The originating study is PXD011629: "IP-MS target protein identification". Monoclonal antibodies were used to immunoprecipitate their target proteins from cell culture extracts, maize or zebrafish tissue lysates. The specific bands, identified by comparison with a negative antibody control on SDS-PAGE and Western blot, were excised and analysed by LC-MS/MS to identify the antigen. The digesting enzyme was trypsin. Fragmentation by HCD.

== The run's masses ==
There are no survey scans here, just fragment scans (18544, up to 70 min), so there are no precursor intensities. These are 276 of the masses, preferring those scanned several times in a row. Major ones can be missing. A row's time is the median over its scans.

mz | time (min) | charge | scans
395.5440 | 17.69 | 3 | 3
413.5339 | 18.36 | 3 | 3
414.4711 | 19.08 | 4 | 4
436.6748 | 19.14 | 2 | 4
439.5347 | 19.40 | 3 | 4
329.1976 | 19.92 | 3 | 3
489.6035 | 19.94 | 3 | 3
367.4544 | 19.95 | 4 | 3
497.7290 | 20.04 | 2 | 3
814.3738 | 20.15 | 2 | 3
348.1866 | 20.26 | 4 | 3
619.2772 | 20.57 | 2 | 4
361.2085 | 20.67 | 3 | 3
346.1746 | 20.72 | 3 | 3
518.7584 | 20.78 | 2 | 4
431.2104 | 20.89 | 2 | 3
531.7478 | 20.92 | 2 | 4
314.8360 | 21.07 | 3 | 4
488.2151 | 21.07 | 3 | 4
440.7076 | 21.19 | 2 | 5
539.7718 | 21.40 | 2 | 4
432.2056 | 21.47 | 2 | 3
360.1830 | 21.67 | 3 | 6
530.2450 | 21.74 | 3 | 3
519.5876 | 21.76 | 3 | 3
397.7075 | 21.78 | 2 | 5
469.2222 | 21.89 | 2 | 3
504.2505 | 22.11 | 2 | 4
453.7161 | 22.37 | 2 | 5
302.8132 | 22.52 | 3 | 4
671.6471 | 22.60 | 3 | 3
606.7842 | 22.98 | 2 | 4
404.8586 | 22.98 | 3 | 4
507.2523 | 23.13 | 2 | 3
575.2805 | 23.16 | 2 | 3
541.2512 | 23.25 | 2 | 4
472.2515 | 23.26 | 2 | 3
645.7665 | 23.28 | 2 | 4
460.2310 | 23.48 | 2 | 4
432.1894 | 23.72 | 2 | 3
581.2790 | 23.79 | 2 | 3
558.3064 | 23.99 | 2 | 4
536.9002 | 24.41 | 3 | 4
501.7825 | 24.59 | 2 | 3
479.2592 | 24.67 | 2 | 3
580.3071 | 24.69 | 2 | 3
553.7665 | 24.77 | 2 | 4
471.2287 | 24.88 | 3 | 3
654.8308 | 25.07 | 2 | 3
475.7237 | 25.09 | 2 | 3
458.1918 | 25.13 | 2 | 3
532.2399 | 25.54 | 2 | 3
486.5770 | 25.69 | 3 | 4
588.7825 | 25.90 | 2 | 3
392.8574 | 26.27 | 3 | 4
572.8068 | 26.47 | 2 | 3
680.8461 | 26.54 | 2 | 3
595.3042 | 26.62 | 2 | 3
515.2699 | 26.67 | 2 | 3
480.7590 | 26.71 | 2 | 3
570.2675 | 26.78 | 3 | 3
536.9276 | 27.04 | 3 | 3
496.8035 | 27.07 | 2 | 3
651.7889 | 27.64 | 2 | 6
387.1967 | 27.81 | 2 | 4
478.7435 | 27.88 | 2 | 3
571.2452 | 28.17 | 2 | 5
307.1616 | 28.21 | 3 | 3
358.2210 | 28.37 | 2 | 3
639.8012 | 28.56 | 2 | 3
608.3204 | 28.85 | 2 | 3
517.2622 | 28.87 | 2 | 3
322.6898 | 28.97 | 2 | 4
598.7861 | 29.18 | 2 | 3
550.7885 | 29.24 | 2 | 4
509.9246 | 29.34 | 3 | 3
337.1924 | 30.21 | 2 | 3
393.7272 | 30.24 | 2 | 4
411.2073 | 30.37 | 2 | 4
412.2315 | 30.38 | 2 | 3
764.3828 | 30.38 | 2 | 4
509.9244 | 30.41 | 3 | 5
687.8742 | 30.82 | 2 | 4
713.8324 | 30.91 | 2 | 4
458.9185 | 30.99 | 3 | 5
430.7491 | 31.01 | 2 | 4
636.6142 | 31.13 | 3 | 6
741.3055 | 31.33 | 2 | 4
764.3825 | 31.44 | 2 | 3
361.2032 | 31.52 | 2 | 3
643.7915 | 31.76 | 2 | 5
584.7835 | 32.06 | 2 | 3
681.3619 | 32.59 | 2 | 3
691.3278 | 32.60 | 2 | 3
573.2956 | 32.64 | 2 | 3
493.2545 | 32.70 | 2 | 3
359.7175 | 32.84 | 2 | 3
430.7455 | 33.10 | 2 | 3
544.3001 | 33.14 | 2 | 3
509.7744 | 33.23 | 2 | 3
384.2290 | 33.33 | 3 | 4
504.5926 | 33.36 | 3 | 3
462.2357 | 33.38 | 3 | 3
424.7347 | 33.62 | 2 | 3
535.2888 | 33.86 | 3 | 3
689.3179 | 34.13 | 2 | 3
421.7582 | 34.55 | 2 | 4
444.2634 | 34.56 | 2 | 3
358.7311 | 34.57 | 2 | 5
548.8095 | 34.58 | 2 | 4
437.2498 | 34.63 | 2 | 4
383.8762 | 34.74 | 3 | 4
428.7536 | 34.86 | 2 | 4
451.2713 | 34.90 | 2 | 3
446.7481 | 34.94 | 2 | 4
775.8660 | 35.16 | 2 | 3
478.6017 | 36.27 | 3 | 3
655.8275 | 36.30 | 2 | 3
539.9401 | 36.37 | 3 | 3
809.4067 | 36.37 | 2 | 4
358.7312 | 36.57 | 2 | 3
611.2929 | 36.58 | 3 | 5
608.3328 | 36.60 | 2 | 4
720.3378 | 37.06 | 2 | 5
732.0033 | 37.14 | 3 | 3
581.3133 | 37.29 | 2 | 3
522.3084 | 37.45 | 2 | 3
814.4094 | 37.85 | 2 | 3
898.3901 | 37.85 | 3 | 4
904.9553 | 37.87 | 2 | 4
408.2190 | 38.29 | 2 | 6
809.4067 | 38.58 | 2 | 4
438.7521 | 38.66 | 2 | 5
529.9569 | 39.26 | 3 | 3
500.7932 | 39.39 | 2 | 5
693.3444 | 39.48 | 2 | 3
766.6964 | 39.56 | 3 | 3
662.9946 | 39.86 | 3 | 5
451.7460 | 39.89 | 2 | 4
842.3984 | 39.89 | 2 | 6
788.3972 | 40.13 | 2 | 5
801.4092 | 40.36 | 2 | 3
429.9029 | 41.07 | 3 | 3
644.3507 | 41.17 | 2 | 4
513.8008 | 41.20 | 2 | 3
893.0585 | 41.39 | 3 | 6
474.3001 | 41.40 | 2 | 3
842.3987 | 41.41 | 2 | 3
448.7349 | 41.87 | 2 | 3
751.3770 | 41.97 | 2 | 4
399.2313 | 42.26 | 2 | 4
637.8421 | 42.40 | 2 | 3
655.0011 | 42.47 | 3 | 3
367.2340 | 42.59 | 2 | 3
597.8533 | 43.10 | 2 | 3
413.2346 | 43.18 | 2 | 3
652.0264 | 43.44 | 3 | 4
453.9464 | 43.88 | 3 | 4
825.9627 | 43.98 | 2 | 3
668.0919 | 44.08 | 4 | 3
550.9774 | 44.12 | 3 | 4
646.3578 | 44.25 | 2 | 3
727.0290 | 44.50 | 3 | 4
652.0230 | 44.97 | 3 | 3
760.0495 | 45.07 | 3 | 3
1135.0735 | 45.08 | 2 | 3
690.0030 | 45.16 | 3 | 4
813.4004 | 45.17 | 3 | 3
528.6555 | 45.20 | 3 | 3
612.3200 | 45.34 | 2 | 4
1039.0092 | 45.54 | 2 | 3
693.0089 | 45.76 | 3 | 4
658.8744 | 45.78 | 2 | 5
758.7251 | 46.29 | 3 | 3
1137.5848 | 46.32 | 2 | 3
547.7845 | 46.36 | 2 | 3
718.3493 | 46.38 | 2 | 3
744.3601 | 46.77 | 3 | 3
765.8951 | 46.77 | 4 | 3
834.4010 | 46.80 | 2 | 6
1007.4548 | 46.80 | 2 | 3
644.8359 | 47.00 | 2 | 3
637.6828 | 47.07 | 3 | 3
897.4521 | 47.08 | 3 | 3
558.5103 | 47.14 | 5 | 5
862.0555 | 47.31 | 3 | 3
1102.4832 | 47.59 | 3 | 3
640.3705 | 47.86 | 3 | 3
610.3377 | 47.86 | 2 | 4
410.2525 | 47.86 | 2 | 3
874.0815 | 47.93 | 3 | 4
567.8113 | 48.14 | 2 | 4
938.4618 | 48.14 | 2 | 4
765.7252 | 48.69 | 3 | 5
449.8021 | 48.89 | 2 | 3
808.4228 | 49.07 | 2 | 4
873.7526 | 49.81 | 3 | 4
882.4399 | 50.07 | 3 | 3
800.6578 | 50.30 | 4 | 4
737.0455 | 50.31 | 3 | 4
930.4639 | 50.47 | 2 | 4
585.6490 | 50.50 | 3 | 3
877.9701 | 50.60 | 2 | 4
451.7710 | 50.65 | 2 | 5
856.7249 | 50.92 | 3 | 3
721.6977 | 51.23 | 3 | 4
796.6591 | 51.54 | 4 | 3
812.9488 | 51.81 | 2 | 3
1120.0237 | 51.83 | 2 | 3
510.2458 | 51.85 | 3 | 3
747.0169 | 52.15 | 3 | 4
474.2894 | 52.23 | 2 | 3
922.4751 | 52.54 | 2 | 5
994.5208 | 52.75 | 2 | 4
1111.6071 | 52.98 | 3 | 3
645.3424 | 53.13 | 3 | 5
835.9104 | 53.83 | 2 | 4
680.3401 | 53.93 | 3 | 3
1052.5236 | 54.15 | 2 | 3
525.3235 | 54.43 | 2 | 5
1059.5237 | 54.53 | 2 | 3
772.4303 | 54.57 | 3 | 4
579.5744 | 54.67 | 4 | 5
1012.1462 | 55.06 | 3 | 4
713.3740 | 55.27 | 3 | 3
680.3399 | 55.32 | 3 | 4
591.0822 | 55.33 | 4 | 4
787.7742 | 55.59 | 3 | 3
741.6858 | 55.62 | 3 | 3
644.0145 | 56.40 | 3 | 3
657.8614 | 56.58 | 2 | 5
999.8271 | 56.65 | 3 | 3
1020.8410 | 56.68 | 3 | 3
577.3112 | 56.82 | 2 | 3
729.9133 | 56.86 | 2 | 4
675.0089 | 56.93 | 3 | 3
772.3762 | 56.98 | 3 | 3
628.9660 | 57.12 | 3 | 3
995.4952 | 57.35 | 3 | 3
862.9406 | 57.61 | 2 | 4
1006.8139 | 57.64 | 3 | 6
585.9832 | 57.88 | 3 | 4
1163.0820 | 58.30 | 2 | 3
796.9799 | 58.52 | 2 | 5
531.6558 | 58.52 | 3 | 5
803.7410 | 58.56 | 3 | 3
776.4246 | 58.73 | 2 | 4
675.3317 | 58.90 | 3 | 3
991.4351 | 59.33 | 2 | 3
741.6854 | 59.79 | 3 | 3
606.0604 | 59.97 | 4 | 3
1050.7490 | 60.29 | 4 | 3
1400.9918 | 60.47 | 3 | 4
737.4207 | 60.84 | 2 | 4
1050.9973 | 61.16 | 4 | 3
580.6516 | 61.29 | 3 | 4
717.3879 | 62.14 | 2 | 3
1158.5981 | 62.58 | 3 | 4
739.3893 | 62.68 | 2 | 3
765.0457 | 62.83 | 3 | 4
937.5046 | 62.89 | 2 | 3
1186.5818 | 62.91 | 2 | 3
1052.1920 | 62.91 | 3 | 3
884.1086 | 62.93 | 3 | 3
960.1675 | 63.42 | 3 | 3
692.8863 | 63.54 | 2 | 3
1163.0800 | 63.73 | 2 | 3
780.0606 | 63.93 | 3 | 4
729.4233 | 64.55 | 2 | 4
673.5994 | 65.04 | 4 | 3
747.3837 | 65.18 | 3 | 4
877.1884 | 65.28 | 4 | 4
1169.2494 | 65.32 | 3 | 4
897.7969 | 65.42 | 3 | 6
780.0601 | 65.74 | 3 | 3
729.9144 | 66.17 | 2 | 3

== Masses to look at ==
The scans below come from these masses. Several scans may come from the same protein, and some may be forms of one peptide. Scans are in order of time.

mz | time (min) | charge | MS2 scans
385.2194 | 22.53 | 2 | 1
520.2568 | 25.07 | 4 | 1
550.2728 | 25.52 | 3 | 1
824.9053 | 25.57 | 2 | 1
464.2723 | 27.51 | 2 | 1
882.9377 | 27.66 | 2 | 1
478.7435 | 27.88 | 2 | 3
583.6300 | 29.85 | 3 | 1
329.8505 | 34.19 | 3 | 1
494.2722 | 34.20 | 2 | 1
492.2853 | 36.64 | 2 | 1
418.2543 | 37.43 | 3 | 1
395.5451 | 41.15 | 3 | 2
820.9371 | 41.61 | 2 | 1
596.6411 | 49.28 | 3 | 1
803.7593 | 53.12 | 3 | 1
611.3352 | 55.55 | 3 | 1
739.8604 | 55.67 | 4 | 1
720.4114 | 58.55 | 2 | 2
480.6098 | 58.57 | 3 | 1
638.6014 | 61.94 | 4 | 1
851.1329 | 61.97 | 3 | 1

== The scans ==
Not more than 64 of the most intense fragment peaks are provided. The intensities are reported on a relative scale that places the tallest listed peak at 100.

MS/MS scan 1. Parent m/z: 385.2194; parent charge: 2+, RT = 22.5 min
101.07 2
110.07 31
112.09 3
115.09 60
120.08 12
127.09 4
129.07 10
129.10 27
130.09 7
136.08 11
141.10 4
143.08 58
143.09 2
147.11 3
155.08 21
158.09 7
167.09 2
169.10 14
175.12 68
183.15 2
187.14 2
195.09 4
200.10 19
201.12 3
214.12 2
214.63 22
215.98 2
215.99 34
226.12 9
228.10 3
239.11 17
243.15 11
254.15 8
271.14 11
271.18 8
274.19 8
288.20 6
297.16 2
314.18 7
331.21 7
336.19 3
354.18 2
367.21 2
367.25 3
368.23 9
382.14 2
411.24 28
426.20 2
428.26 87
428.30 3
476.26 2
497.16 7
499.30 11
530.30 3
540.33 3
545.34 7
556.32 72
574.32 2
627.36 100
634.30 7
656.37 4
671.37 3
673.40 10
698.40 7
Likeliest peptide: AAAGAPGVR [0.99]
Fragment assignments: 627.36 y7, 428.26 y4, 556.32 y6, 175.12 y1, 115.09 a2, 143.08 b2, 411.24 y4-17, 214.63 y4^2, 155.08 int. PG, 200.10 int. AAG, 169.10 int. AP, 271.14 b4, 243.15 a4, 499.30 y5, 129.07 int. AG, 226.12 int. GAP, 254.15 int. PGV, 274.19 y2, 314.18 y7^2, 158.09 y1-17, 331.21 y3, 698.40 y8, 127.09 int. PG-28, 141.10 int. AP-28, 112.09 immonium R-17, 101.07 int. AG-28, 214.12 b3, 297.16 int. AGAP

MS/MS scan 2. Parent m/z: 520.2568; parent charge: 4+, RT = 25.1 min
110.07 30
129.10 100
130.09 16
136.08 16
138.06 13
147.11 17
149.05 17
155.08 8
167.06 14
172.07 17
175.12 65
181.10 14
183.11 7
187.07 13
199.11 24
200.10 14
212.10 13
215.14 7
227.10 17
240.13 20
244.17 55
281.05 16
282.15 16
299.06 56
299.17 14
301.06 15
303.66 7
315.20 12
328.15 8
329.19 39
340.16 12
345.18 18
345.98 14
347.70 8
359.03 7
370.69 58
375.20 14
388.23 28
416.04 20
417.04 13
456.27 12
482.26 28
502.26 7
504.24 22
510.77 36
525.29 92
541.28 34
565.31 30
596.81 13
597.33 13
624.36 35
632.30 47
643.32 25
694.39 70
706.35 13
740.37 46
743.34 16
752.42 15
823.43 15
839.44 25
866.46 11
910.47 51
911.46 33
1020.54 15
Likeliest peptide: M[Oxidation]PGKTEPETAGPNQVHNVR [0.99]
Fragment assignments: 525.29 y4, 175.12 y1, 510.77 y9^2, 624.36 y5, 110.07 immonium H, 388.23 y3, 482.26 y8^2, 752.42 y6, 1020.54 y9, 181.10 b2-64, 596.81 y11^2, 340.16 int. PNQ, 866.46 y7, 328.15 int. TEP, 502.26 y9-17^2

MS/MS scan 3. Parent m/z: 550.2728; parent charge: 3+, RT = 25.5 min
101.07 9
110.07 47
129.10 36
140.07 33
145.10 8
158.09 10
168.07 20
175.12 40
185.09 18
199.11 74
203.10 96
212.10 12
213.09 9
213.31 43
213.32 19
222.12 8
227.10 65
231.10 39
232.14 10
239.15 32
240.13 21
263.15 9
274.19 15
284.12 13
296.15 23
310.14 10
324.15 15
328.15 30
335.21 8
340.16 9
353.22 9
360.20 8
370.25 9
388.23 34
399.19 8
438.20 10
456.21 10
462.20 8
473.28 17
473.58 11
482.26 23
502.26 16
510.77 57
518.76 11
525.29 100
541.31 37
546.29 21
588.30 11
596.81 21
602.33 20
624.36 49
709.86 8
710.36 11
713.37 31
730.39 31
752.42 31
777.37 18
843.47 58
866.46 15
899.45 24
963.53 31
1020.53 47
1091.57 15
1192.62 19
Compared with scan 2, this peptide measures about 429.20 Da lighter. Shared peaks include scan 2's y4, y5, y6, y7, y8^2, y9, y9^2 and y11^2.
Likeliest peptide: TEPETAGPNQVHNVR [0.99]
Fragment assignments: 525.29 y4, 203.10 a2, 199.11 int. EP-28, 227.10 int. EP, 510.77 y9^2, 624.36 y5, 1020.53 y9, 110.07 immonium H, 175.12 y1, 231.10 b2, 388.23 y3, 752.42 y6, 328.15 b3, 482.26 y8^2, 546.29 y10^2, 596.81 y11^2, 1192.62 y11, 502.26 y9-17^2, 866.46 y7, 1091.57 y10, 274.19 y2, 212.10 int. PN, 588.30 y11-17^2, 473.58 y13^3, 710.36 y13^2 iso1, 310.14 b3-18, 158.09 y1-17, 456.21 int. PETAG, 101.07 immonium Q, 263.15 y4^2, 340.16 int. PNQ, 213.09 b2-18, 709.86 y13^2, 399.19 int. PETA

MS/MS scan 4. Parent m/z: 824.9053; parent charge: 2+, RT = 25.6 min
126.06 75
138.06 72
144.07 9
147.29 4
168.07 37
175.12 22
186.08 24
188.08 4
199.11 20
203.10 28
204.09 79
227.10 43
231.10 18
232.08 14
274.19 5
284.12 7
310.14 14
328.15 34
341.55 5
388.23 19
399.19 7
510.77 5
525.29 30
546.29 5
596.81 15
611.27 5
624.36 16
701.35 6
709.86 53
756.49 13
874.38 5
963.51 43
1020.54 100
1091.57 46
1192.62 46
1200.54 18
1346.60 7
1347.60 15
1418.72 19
Same neutral mass as scan 3, in a different charge state and at about the same time. The peaks in common include scan 3's y5, y9, y9^2, y10, y10^2, y11, y11^2 and y13^2.
Likeliest peptide: TEPETAGPNQVHNVR [0.99]
Fragment assignments: 1020.54 y9, 709.86 y13^2, 1091.57 y10, 1192.62 y11, 963.51 y8, 227.10 int. EP, 328.15 b3, 525.29 y4, 203.10 a2, 175.12 y1, 199.11 int. EP-28, 388.23 y3, 1418.72 y13, 231.10 b2, 624.36 y5, 596.81 y11^2, 310.14 b3-18, 399.19 int. PETA, 701.35 y13-17^2, 274.19 y2, 510.77 y9^2, 546.29 y10^2, 611.27 b6-18

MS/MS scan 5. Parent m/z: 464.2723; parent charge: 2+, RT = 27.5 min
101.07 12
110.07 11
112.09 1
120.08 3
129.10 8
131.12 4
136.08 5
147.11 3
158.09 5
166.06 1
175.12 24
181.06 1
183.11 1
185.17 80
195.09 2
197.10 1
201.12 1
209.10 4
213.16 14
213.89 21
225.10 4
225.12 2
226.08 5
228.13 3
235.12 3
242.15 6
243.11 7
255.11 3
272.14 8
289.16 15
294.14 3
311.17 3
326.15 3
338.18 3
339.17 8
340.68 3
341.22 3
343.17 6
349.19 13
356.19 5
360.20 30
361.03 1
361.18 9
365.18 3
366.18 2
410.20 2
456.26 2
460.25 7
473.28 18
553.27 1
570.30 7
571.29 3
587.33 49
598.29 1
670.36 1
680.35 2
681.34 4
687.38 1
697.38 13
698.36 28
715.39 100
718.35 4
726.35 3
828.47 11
Likeliest peptide: VIQNLANR [0.99]
Fragment assignments: 715.39 y6, 185.17 a2, 587.33 y5, 360.20 y3, 698.36 y6-17, 175.12 y1, 473.28 y4, 289.16 y2, 213.16 b2, 101.07 immonium Q, 828.47 y7, 272.14 y2-17, 570.30 y5-17, 243.11 int. QN, 242.15 int. IQ, 343.17 y3-17, 356.19 int. IQN, 158.09 y1-17, 228.13 int. NL, 341.22 b3, 456.26 y4-17, 112.09 immonium R-17

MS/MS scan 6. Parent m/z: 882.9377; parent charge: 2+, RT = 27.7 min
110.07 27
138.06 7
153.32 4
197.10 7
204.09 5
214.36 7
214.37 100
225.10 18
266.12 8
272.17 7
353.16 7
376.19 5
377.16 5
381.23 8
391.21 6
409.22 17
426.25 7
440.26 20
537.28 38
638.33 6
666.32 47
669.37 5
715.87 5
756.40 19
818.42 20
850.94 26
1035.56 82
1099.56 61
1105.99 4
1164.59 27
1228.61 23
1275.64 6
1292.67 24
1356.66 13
Likeliest peptide: ALSHQEPM[Oxidation]VSTQPAPR [0.90]
Fragment assignments: 1035.56 y10-64, 1099.56 y10, 666.32 b6, 537.28 b5, 110.07 immonium H, 850.94 parent-64^2, 1292.67 y12-64, 1228.61 y11, 440.26 y4, 756.40 y7, 225.10 int. SH, 409.22 b4, 1356.66 y12, 266.12 int. HQ, 381.23 a4, 353.16 int. SHQ, 197.10 int. SH-28, 272.17 y2, 391.21 b4-18, 638.33 a6, 669.37 y6

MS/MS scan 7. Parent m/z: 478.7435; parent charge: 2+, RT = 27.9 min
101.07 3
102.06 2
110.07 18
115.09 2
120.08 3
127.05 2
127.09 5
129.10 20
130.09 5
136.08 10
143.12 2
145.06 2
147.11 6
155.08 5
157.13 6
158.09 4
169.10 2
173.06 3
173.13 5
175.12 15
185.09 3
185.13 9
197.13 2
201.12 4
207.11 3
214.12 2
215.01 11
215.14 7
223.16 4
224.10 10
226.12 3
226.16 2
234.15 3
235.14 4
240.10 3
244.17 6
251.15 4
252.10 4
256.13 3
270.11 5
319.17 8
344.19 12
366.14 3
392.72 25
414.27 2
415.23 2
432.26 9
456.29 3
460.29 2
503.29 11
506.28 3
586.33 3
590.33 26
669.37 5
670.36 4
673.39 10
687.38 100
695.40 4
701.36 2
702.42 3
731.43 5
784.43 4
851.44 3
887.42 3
Likeliest peptide: DGPPSALGSR [0.99]
Fragment assignments: 687.38 y7, 590.33 y6, 392.72 y8^2, 175.12 y1, 344.19 y7^2, 503.29 y5, 432.26 y4, 185.13 int. AL, 319.17 y3, 157.13 int. AL-28, 669.37 y7-18, 270.11 b3, 127.09 int. GP-28, 155.08 int. GP, 158.09 y1-17, 670.36 y7-17, 784.43 y8, 252.10 b3-18, 256.13 int. PSA, 173.06 b2, 185.09 int. PS, 145.06 a2, 415.23 y4-17

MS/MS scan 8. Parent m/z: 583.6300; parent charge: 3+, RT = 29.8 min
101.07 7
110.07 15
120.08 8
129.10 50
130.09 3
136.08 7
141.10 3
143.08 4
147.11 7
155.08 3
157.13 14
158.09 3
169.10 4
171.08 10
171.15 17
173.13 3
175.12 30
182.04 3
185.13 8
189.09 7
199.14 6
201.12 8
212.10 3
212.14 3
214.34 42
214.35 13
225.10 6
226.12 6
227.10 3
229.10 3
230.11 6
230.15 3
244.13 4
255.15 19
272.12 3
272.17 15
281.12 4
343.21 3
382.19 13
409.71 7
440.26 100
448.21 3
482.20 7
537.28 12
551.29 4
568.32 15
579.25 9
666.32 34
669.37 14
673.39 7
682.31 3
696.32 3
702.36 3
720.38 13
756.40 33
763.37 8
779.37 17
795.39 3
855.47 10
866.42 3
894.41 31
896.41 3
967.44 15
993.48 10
Compared with scan 6, the neutral mass is about 15.99 Da lighter. Recurring here: scan 6's b5, b6, y2, y4, y6 and y7.
Likeliest peptide: ALSHQEPMVSTQPAPR [0.99]
Fragment assignments: 440.26 y4, 666.32 b6, 756.40 y7, 894.41 b8, 175.12 y1, 255.15 y2-17, 779.37 b15-17^2, 568.32 y5, 272.17 y2, 110.07 immonium H, 157.13 a2, 669.37 y6, 382.19 b7^2, 537.28 b5, 993.48 b9, 855.47 y8, 171.08 int. ST-18, 185.13 b2, 201.12 int. LS, 763.37 b7, 101.07 immonium Q, 482.20 int. SHQE, 189.09 int. ST, 230.11 int. TQ, 225.10 int. SH, 226.12 int. QP, 551.29 y5-17, 169.10 int. PA, 158.09 y1-17, 212.10 int. TQ-18, 866.42 a8, 141.10 int. PA-28, 229.10 int. PM, 227.10 int. EP, 173.13 int. LS-28, 343.21 y3

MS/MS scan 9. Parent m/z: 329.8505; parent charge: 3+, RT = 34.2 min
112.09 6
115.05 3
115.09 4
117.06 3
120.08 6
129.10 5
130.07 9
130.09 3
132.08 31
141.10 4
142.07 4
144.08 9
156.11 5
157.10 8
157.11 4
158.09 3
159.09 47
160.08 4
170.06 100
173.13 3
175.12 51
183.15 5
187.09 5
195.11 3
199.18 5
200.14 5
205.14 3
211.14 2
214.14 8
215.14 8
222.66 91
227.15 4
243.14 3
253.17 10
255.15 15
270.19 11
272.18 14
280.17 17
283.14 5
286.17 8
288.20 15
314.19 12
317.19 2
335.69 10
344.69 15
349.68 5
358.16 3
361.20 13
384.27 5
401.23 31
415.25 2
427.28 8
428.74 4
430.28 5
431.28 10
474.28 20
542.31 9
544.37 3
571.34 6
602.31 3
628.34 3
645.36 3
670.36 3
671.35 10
Likeliest peptide: WIEDLRR [0.99]
Fragment assignments: 222.66 y3^2, 175.12 y1, 159.09 immonium W, 401.23 y6^2, 280.17 y4^2, 344.69 y5^2, 272.18 a2, 314.19 y2-17, 270.19 int. LR, 671.35 y5-17, 335.69 y5-18^2, 542.31 y4-17, 214.14 y3-17^2, 427.28 y3-17, 215.14 int. IE-28, 112.09 immonium R-17, 157.11 y1-18, 158.09 y1-17, 670.36 y5-18, 358.16 int. IED, 243.14 int. IE

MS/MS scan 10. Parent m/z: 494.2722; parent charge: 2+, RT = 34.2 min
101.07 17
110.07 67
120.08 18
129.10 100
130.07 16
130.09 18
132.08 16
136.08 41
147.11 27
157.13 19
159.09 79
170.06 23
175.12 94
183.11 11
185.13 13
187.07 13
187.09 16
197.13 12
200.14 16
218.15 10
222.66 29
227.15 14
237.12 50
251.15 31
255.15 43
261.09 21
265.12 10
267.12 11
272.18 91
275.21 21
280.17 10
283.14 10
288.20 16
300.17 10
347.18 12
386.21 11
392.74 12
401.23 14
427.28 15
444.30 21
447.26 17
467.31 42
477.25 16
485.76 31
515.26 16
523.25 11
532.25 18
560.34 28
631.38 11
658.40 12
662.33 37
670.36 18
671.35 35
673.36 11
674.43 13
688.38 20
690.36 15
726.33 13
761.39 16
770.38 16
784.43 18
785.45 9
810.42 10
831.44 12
Same neutral mass as scan 9, at another charge and at about the same time. The peaks in common include scan 9's y1, y4^2 and y6^2.
Likeliest peptide: WIEDLRR [0.98]
Fragment assignments: 175.12 y1, 272.18 a2, 159.09 immonium W, 671.35 y5-17, 485.76 parent-17^2, 444.30 y3, 688.38 y5, 784.43 y6-17, 670.36 y5-18, 427.28 y3-17, 401.23 y6^2, 300.17 b2, 280.17 y4^2

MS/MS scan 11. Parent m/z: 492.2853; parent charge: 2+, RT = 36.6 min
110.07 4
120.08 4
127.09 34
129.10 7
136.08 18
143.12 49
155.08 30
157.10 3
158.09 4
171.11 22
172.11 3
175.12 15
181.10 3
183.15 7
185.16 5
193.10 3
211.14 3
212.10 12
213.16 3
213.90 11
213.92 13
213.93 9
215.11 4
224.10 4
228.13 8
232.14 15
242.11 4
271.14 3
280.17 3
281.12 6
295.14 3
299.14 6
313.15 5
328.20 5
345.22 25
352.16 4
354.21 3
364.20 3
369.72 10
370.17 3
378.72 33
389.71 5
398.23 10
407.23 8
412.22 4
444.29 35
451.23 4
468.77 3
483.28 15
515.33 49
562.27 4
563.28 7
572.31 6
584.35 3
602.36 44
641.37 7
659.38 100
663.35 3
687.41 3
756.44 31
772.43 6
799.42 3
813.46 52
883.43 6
Likeliest peptide: GLGPGSAVLGR [0.99]
Fragment assignments: 659.38 y7, 813.46 y9, 143.12 a2, 515.33 y5, 602.36 y6, 444.29 y4, 127.09 int. GP-28, 378.72 y8^2, 756.44 y8, 155.08 int. GP, 345.22 y3, 171.11 b2, 175.12 y1, 483.28 parent-18^2, 232.14 y2, 212.10 int. GPG, 398.23 y9-18^2, 369.72 y8-18^2, 407.23 y9^2, 228.13 b3, 641.37 y7-18, 299.14 int. GPGS, 328.20 y3-17, 185.16 int. VL-28, 313.15 int. PGSA, 242.11 int. PGS, 215.11 y2-17, 451.23 b6-18, 158.09 y1-17, 224.10 int. PGS-18, 412.22 int. PGSAV, 213.16 int. VL, 584.35 y6-18, 364.20 b5-18

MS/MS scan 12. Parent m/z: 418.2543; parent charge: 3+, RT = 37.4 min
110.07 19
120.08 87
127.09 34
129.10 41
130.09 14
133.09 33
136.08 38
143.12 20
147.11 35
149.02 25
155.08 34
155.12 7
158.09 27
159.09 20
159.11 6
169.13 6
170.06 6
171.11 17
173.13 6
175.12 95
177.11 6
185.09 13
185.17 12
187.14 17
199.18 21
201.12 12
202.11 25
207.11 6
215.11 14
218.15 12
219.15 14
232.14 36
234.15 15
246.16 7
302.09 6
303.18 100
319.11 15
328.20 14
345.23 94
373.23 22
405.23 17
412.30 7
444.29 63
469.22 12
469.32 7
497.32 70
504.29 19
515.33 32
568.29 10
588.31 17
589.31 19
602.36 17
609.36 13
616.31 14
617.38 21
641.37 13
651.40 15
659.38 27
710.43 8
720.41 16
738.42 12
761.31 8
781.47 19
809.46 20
Compared with scan 11, this peptide measures about 269.19 Da heavier. Recurring here: scan 11's y1, y2, y3, y4, y5, y6 and y7. Shifted by that mass: scan 11's b3 to 497.32 (b5 here).
Likeliest peptide: LRGLGPGSAVLGR [0.99]
Fragment assignments: 175.12 y1, 345.23 y3, 497.32 b5, 444.29 y4, 232.14 y2, 127.09 b2-17^2, 515.33 y5, 659.38 y7, 158.09 y1-17, 809.46 b9, 781.47 a9, 602.36 y6, 720.41 b8-18, 651.40 b7, 328.20 y3-17, 215.11 y2-17, 641.37 y7-18, 738.42 b8, 710.43 a8, 469.32 a5

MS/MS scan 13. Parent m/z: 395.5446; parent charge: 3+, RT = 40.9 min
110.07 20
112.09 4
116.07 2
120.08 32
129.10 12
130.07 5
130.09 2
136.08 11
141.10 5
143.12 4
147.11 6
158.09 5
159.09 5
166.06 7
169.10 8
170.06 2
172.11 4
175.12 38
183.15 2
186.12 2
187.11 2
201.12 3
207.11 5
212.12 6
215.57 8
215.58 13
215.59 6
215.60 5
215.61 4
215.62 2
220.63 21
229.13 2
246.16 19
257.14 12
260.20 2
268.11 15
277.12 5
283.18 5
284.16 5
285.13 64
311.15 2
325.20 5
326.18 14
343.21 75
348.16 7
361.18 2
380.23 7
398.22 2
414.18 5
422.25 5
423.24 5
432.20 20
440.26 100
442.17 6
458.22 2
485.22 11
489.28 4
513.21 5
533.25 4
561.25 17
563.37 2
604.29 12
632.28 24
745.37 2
Likeliest peptide: FHFEALPPAR [0.99]
Fragment assignments: 440.26 y4, 343.21 y3, 285.13 b2, 175.12 y1, 120.08 immonium F, 632.28 b5, 220.63 y4^2, 432.20 b3, 110.07 immonium H, 246.16 y2, 561.25 b4, 326.18 y3-17, 257.14 a2, 604.29 a5, 485.22 int. HFEA, 169.10 int. PA, 348.16 int. FEA, 212.12 y4-17^2, 141.10 int. PA-28, 414.18 int. HFE, 325.20 y3-18, 158.09 y1-17, 277.12 int. FE, 423.24 y4-17, 422.25 y4-18, 533.25 a4, 112.09 immonium R-17, 172.11 y3^2, 745.37 b6, 229.13 y2-17

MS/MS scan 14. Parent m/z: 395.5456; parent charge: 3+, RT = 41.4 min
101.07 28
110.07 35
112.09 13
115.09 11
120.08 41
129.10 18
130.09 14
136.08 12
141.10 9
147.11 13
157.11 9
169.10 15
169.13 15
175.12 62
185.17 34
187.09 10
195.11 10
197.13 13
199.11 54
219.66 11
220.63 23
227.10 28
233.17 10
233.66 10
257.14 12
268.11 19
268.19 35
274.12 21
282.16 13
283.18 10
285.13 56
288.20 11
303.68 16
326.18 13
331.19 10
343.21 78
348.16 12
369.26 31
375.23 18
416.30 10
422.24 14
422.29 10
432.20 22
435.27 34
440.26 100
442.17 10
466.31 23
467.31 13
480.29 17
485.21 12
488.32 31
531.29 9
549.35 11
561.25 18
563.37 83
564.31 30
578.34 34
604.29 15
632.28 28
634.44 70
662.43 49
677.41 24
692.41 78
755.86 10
Same precursor as scan 13. Recurring here: scan 13's b2, b3, b4, b5, y1, y3, y4 and y4^2.
Likeliest peptide: FHFEALPPAR [0.99]
Fragment assignments: 440.26 y4, 343.21 y3, 175.12 y1, 285.13 b2, 120.08 immonium F, 110.07 immonium H, 632.28 b5, 220.63 y4^2, 432.20 b3, 561.25 b4, 604.29 a5, 326.18 y3-17, 112.09 immonium R-17, 485.21 int. HFEA, 257.14 a2, 348.16 int. FEA, 157.11 y1-18

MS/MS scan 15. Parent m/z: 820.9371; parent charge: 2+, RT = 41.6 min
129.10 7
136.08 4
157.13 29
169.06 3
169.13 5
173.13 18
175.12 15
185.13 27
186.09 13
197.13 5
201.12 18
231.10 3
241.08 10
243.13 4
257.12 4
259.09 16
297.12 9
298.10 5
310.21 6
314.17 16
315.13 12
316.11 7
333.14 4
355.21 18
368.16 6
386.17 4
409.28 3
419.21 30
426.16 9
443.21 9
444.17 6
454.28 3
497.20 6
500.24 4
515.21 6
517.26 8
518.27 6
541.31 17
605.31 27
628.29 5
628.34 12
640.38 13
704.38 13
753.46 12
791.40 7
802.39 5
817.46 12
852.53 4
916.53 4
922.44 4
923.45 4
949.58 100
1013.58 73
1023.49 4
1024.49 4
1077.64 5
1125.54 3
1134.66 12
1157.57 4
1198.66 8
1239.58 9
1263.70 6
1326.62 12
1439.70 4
Likeliest peptide: AIEEGQPVLVSVPM[Oxidation]R [0.99]
Fragment assignments: 949.58 y9-64, 1013.58 y9, 419.21 y3, 157.13 a2, 185.13 b2, 605.31 y5, 355.21 y3-64, 541.31 y5-64, 314.17 b3, 175.12 y1, 640.38 y6-64, 704.38 y6, 753.46 y7-64, 315.13 int. EGQ, 817.46 y7, 1134.66 y11-64, 297.12 int. EGQ-18, 443.21 b4, 1198.66 y11, 316.11 int. EEG, 518.27 y4, 1263.70 y12-64, 310.21 int. PVL, 444.17 int. EEGQ, 298.10 int. EEG-18, 628.29 b6, 1077.64 y10-64, 916.53 y8, 500.24 b5, 852.53 y8-64, 454.28 y4-64, 409.28 int. PVLV

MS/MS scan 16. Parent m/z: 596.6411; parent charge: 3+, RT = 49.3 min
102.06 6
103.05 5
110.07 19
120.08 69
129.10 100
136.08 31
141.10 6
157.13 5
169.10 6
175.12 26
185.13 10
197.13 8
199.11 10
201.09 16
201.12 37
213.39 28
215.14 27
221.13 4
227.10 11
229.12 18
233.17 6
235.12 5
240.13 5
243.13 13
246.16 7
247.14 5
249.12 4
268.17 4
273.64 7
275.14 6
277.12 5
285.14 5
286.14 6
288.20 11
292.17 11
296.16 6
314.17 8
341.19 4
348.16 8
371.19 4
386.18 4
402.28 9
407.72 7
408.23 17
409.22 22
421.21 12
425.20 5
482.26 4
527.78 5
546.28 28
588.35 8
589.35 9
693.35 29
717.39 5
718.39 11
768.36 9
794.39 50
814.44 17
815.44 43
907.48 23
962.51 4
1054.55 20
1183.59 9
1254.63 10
Likeliest peptide: YKELAEFLTFHYAR [0.99]
Fragment assignments: 120.08 immonium F, 794.39 y6, 136.08 immonium Y, 693.35 y5, 546.28 y4, 215.14 int. LT, 175.12 y1, 907.48 y7, 409.22 y3, 1054.55 y8, 110.07 immonium H, 201.09 int. AE, 243.13 int. EL, 421.21 b3, 292.17 b2, 185.13 int. LA, 1254.63 y10, 1183.59 y9, 348.16 int. AEF, 197.13 int. LT-18, 314.17 int. ELA, 246.16 y2, 273.64 y4^2, 275.14 b2-17, 102.06 immonium E, 296.16 int. ELA-18, 285.14 int. FH, 277.12 int. EF, 527.78 y8^2, 157.13 int. LA-28, 249.12 int. TF, 221.13 int. TF-28, 386.18 int. TFH

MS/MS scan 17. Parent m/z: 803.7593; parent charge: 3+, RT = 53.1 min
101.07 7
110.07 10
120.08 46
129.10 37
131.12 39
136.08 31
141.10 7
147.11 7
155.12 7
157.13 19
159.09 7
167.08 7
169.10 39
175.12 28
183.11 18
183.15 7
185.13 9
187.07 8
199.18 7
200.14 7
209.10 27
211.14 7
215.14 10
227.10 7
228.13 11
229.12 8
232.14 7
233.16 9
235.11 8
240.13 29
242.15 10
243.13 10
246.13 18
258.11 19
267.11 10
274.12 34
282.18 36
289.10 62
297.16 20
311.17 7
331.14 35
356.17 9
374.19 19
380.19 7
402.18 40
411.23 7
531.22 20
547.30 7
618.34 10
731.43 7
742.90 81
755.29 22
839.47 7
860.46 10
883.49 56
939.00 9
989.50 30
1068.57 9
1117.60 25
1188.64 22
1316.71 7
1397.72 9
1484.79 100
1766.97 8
Likeliest peptide: LC[Carbamidomethyl]GALEPALPAQAKEELAAAMVR [0.99]
Fragment assignments: 1484.79 y14, 742.90 y14^2, 289.10 int. C[Carbamidomethyl]GA, 883.49 y17^2, 402.18 b4, 169.10 int. PA, 282.18 int. PAL, 331.14 b3, 274.12 b2, 989.50 y9, 175.12 y1, 1117.60 y10, 1188.64 y11, 297.16 int. PAQ, 157.13 int. AL-28, 374.19 a4, 246.13 a2, 618.34 y6, 860.46 y8, 243.13 int. LE, 242.15 int. GAL, 215.14 int. LE-28, 1068.57 y21^2, 939.00 y18-18^2, 185.13 int. AL, 141.10 int. PA-28, 411.23 int. ALEP, 1316.71 y12, 183.15 int. LP-28, 227.10 int. EP, 200.14 int. AK, 211.14 int. LP, 101.07 immonium Q, 547.30 y5, 731.43 y7

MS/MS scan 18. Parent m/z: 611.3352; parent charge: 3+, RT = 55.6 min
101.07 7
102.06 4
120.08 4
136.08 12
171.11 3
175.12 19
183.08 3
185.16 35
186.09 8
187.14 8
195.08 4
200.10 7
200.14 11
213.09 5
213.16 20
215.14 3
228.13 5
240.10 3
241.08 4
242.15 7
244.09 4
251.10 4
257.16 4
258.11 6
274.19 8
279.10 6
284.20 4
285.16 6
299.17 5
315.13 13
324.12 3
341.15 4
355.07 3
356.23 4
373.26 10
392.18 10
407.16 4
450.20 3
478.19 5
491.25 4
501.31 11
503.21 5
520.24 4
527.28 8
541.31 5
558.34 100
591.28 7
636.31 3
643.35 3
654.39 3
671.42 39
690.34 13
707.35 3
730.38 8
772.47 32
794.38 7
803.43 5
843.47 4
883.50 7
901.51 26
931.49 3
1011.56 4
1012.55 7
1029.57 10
Likeliest peptide: LVAQDYLQETLGQVVR [0.99]
Fragment assignments: 558.34 y5, 671.42 y6, 185.16 a2, 772.47 y7, 901.51 y8, 213.16 b2, 175.12 y1, 315.13 int. AQD, 690.34 b6, 136.08 immonium Y, 501.31 y4, 1029.57 y9, 392.18 int. DYL, 373.26 y3, 527.28 b5, 187.14 int. TL-28, 274.19 y2, 186.09 int. GQ, 101.07 immonium Q, 242.15 int. LQ, 1012.55 y9-17, 200.10 int. AQ, 883.50 y8-18, 279.10 int. DY, 258.11 int. QE, 285.16 int. GQV, 478.19 int. AQDY, 541.31 y5-17, 803.43 b7, 1011.56 y9-18, 102.06 immonium E, 284.20 b3, 244.09 int. QD, 407.16 int. QDY, 520.24 int. QDYL, 257.16 y2-17, 251.10 int. DY-28, 356.23 y3-17, 240.10 int. QE-18, 931.49 b8, 171.11 int. VA, 215.14 int. TL, 654.39 y6-17
Probably co-isolated: NIANPTAMLLSASNM[Oxidation]LR (3+), giving 228.13 b2, 299.17 b3, 636.31 y5, 707.35 y6, 794.38 y7

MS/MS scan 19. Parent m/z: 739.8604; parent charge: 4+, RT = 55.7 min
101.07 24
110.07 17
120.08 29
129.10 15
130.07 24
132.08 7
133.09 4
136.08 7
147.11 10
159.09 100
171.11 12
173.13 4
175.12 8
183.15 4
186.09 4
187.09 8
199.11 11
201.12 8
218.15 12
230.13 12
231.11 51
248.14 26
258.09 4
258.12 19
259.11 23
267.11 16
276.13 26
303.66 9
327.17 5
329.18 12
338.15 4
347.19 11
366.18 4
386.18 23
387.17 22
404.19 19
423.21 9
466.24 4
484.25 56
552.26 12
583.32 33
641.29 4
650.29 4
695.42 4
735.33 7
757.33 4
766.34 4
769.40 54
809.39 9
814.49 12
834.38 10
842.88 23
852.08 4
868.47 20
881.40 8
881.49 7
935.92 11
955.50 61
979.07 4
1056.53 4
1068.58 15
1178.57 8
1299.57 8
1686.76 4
Likeliest peptide: QFQPTQDNVEREETWLSVWVHEAK [0.99]
Fragment assignments: 159.09 immonium W, 955.50 y8, 484.25 y4, 769.40 y6, 583.32 y5, 120.08 immonium F, 276.13 b2, 248.14 a2, 101.07 a1, 386.18 b3-18, 259.11 b2-17, 842.88 b14-18^2, 387.17 b3-17, 868.47 y7, 258.12 b2-18, 404.19 b3, 110.07 immonium H, 267.11 int. HE, 1068.58 y9, 129.10 y1-18, 218.15 y2, 552.26 int. WVHE, 171.11 int. PT-28, 329.18 y3-18, 347.19 y3, 935.92 b15-18^2, 199.11 int. PT, 147.11 y1, 423.21 int. WVH, 201.12 y2-17, 327.17 int. QPT, 338.15 int. HEA, 466.24 y4-18, 366.18 int. VHE, 1056.53 y17^2

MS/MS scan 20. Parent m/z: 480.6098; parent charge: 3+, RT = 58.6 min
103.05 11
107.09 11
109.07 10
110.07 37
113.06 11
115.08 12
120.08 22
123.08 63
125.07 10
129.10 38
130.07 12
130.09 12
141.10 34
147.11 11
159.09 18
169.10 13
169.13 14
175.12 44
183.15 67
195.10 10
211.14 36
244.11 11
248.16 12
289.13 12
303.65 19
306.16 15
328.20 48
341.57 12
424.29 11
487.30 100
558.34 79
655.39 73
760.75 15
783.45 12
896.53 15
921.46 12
Likeliest peptide: WFPLLGAPAGAALR [0.90]
Fragment assignments: 487.30 y5, 558.34 y6, 655.39 y7, 183.15 int. PL-28, 328.20 y7^2, 175.12 y1, 211.14 int. PL, 141.10 int. AP-28, 120.08 immonium F, 159.09 immonium W, 306.16 a2, 896.53 y10, 169.10 int. AP, 783.45 y9

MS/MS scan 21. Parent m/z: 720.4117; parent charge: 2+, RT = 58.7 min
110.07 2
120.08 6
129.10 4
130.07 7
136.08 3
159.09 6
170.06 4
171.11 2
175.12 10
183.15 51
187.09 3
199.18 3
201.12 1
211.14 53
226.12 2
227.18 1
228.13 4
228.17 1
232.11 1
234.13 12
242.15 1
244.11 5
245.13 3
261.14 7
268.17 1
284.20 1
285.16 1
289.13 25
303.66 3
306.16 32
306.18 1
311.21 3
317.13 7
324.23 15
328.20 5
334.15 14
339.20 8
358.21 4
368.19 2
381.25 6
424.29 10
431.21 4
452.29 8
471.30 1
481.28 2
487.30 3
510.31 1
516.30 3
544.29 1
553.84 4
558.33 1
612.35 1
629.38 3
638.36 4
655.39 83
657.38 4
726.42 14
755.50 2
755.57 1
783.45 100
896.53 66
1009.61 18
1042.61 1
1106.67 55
Same neutral mass as scan 20, at another charge and at about the same time. The peaks in common include scan 20's y1, y5, y6, y7, y7^2, y9 and y10.
Likeliest peptide: WFPLLGAPAGAALR [0.99]
Fragment assignments: 783.45 y9, 655.39 y7, 896.53 y10, 1106.67 y12, 211.14 int. PL, 183.15 int. PL-28, 306.16 a2, 1009.61 y11, 324.23 int. PLL, 726.42 y8, 334.15 b2, 175.12 y1, 452.29 int. PLLGA, 339.20 int. LGAP, 159.09 immonium W, 120.08 immonium F, 381.25 int. PLLG, 328.20 y7^2, 657.38 b5, 553.84 y12^2, 431.21 b3, 638.36 y7-17, 358.21 int. FPL, 199.18 int. LL-28, 487.30 y5, 516.30 a4, 245.13 int. FP, 629.38 a5, 226.12 int. GAP, 481.28 int. PAGAAL, 171.11 int. LG, 368.19 int. PAGAA, 242.15 int. LGA, 284.20 int. LLG, 544.29 b4, 558.33 y6, 227.18 int. LL, 471.30 int. FPLL

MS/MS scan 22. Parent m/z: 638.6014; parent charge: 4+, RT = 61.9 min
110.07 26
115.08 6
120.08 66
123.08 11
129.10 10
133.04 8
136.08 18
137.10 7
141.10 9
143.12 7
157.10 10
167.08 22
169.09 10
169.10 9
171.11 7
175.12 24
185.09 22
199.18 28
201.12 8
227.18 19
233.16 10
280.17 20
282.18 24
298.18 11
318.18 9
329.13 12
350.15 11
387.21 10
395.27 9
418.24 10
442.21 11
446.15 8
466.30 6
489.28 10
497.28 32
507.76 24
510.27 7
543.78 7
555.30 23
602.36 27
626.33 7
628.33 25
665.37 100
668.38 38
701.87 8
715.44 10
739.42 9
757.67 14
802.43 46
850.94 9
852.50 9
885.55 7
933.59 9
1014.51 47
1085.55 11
Likeliest peptide: LLC[Carbamidomethyl]PAILAPSLFGLAPDHPAPGPAR [0.99]
Fragment assignments: 665.37 y7, 120.08 immonium F, 1014.51 y10, 802.43 y8, 668.38 b6, 497.28 y5, 199.18 a2, 110.07 immonium H, 628.33 y13^2, 175.12 y1, 282.18 int. PAI, 507.76 y10^2, 555.30 b5, 185.09 int. PS, 167.08 int. PS-18, 280.17 int. PSL-18, 227.18 b2, 329.13 int. C[Carbamidomethyl]PA, 1085.55 y11, 298.18 int. PSL, 350.15 int. PDH, 442.21 int. LC[Carbamidomethyl]PA, 387.21 b3, 157.10 int. PS-28, 395.27 int. PAIL, 318.18 int. LFG, 141.10 int. PA-28, 852.50 b8, 169.10 int. PA, 701.87 y14^2, 133.04 immonium C(cam), 201.12 int. SL, 143.12 int. GL-28, 171.11 int. GL, 466.30 int. PAILA

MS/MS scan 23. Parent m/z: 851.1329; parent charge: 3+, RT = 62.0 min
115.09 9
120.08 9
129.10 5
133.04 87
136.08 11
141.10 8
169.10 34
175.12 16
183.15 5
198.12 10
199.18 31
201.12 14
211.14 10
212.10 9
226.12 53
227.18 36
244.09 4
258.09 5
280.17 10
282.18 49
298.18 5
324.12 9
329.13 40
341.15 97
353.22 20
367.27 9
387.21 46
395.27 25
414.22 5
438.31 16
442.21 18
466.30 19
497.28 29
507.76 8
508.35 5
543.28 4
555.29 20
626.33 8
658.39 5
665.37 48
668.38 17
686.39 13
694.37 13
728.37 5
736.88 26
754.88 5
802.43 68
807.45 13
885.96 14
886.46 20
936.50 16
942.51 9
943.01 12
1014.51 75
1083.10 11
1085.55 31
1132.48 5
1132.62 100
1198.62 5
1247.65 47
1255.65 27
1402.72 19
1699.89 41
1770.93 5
The same neutral mass as scan 22, at another charge and at about the same time. The peaks in common include scan 22's b6, y1, y5, y7, y8, y10, y10^2 and y11.
Likeliest peptide: LLC[Carbamidomethyl]PAILAPSLFGLAPDHPAPGPAR [0.99]
Fragment assignments: 133.04 immonium C(cam), 1014.51 y10, 802.43 y8, 226.12 int. APG, 282.18 int. PAI, 665.37 y7, 387.21 b3, 1699.89 y17, 329.13 int. C[Carbamidomethyl]PA, 227.18 b2, 199.18 a2, 1085.55 y11, 497.28 y5, 1255.65 y13, 395.27 int. PAIL, 555.29 b5, 886.46 y18^2 iso1, 1402.72 y14, 466.30 int. PAILA, 442.21 int. LC[Carbamidomethyl]PA, 668.38 b6, 175.12 y1, 885.96 y18^2, 943.01 y19^2 iso1, 1083.10 y22^2, 280.17 int. PSL-18, 942.51 y19^2, 120.08 immonium F, 507.76 y10^2, 1770.93 y18, 298.18 int. PSL, 1198.62 y12, 543.28 y11^2

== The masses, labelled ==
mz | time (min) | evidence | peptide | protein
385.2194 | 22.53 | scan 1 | AAAGAPGVR | RASAL3
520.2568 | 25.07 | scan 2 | M[Oxidation]PGKTEPETAGPNQVHNVR | RASAL3
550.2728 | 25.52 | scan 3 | TEPETAGPNQVHNVR | RASAL3
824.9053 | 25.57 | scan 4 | TEPETAGPNQVHNVR | RASAL3
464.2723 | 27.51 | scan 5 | VIQNLANR | RASAL3
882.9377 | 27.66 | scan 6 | ALSHQEPM[Oxidation]VSTQPAPR | RASAL3
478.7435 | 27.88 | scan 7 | DGPPSALGSR | RASAL3
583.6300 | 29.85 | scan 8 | ALSHQEPMVSTQPAPR | RASAL3
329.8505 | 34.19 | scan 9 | WIEDLRR | RASAL3
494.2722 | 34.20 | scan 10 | WIEDLRR | RASAL3
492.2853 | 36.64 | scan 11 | GLGPGSAVLGR | RASAL3
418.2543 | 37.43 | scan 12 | LRGLGPGSAVLGR | RASAL3
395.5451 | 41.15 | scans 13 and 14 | FHFEALPPAR | RASAL3
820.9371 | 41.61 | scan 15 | AIEEGQPVLVSVPM[Oxidation]R | RASAL3
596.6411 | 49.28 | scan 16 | YKELAEFLTFHYAR | RASAL3
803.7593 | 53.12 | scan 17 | LC[Carbamidomethyl]GALEPALPAQAKEELAAAMVR | RASAL3
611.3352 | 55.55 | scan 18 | LVAQDYLQETLGQVVR | RASAL3
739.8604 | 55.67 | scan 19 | QFQPTQDNVEREETWLSVWVHEAK | RASAL3
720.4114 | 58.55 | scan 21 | WFPLLGAPAGAALR | RASAL3
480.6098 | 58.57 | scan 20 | WFPLLGAPAGAALR | RASAL3
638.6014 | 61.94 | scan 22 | LLC[Carbamidomethyl]PAILAPSLFGLAPDHPAPGPAR | RASAL3
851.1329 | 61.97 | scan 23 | LLC[Carbamidomethyl]PAILAPSLFGLAPDHPAPGPAR | RASAL3

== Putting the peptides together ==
- Scans 1, 2, 3, 4, 5, 6, 7, 8, 9, 10, 11, 12, 13, 14, 15, 16, 17, 18, 19, 20, 21, 22 and 23: 17 peptides of RAS protein activator like-3 (RASAL3, Q86YV0, Homo sapiens). These scans cover residues 49-64, 184-202, 220-229, 284-314, 319-327, 355-364, 370-382, 403-416, 432-468, 515-530, 612-636, 644-651 and 735-749 of its 1011 residues.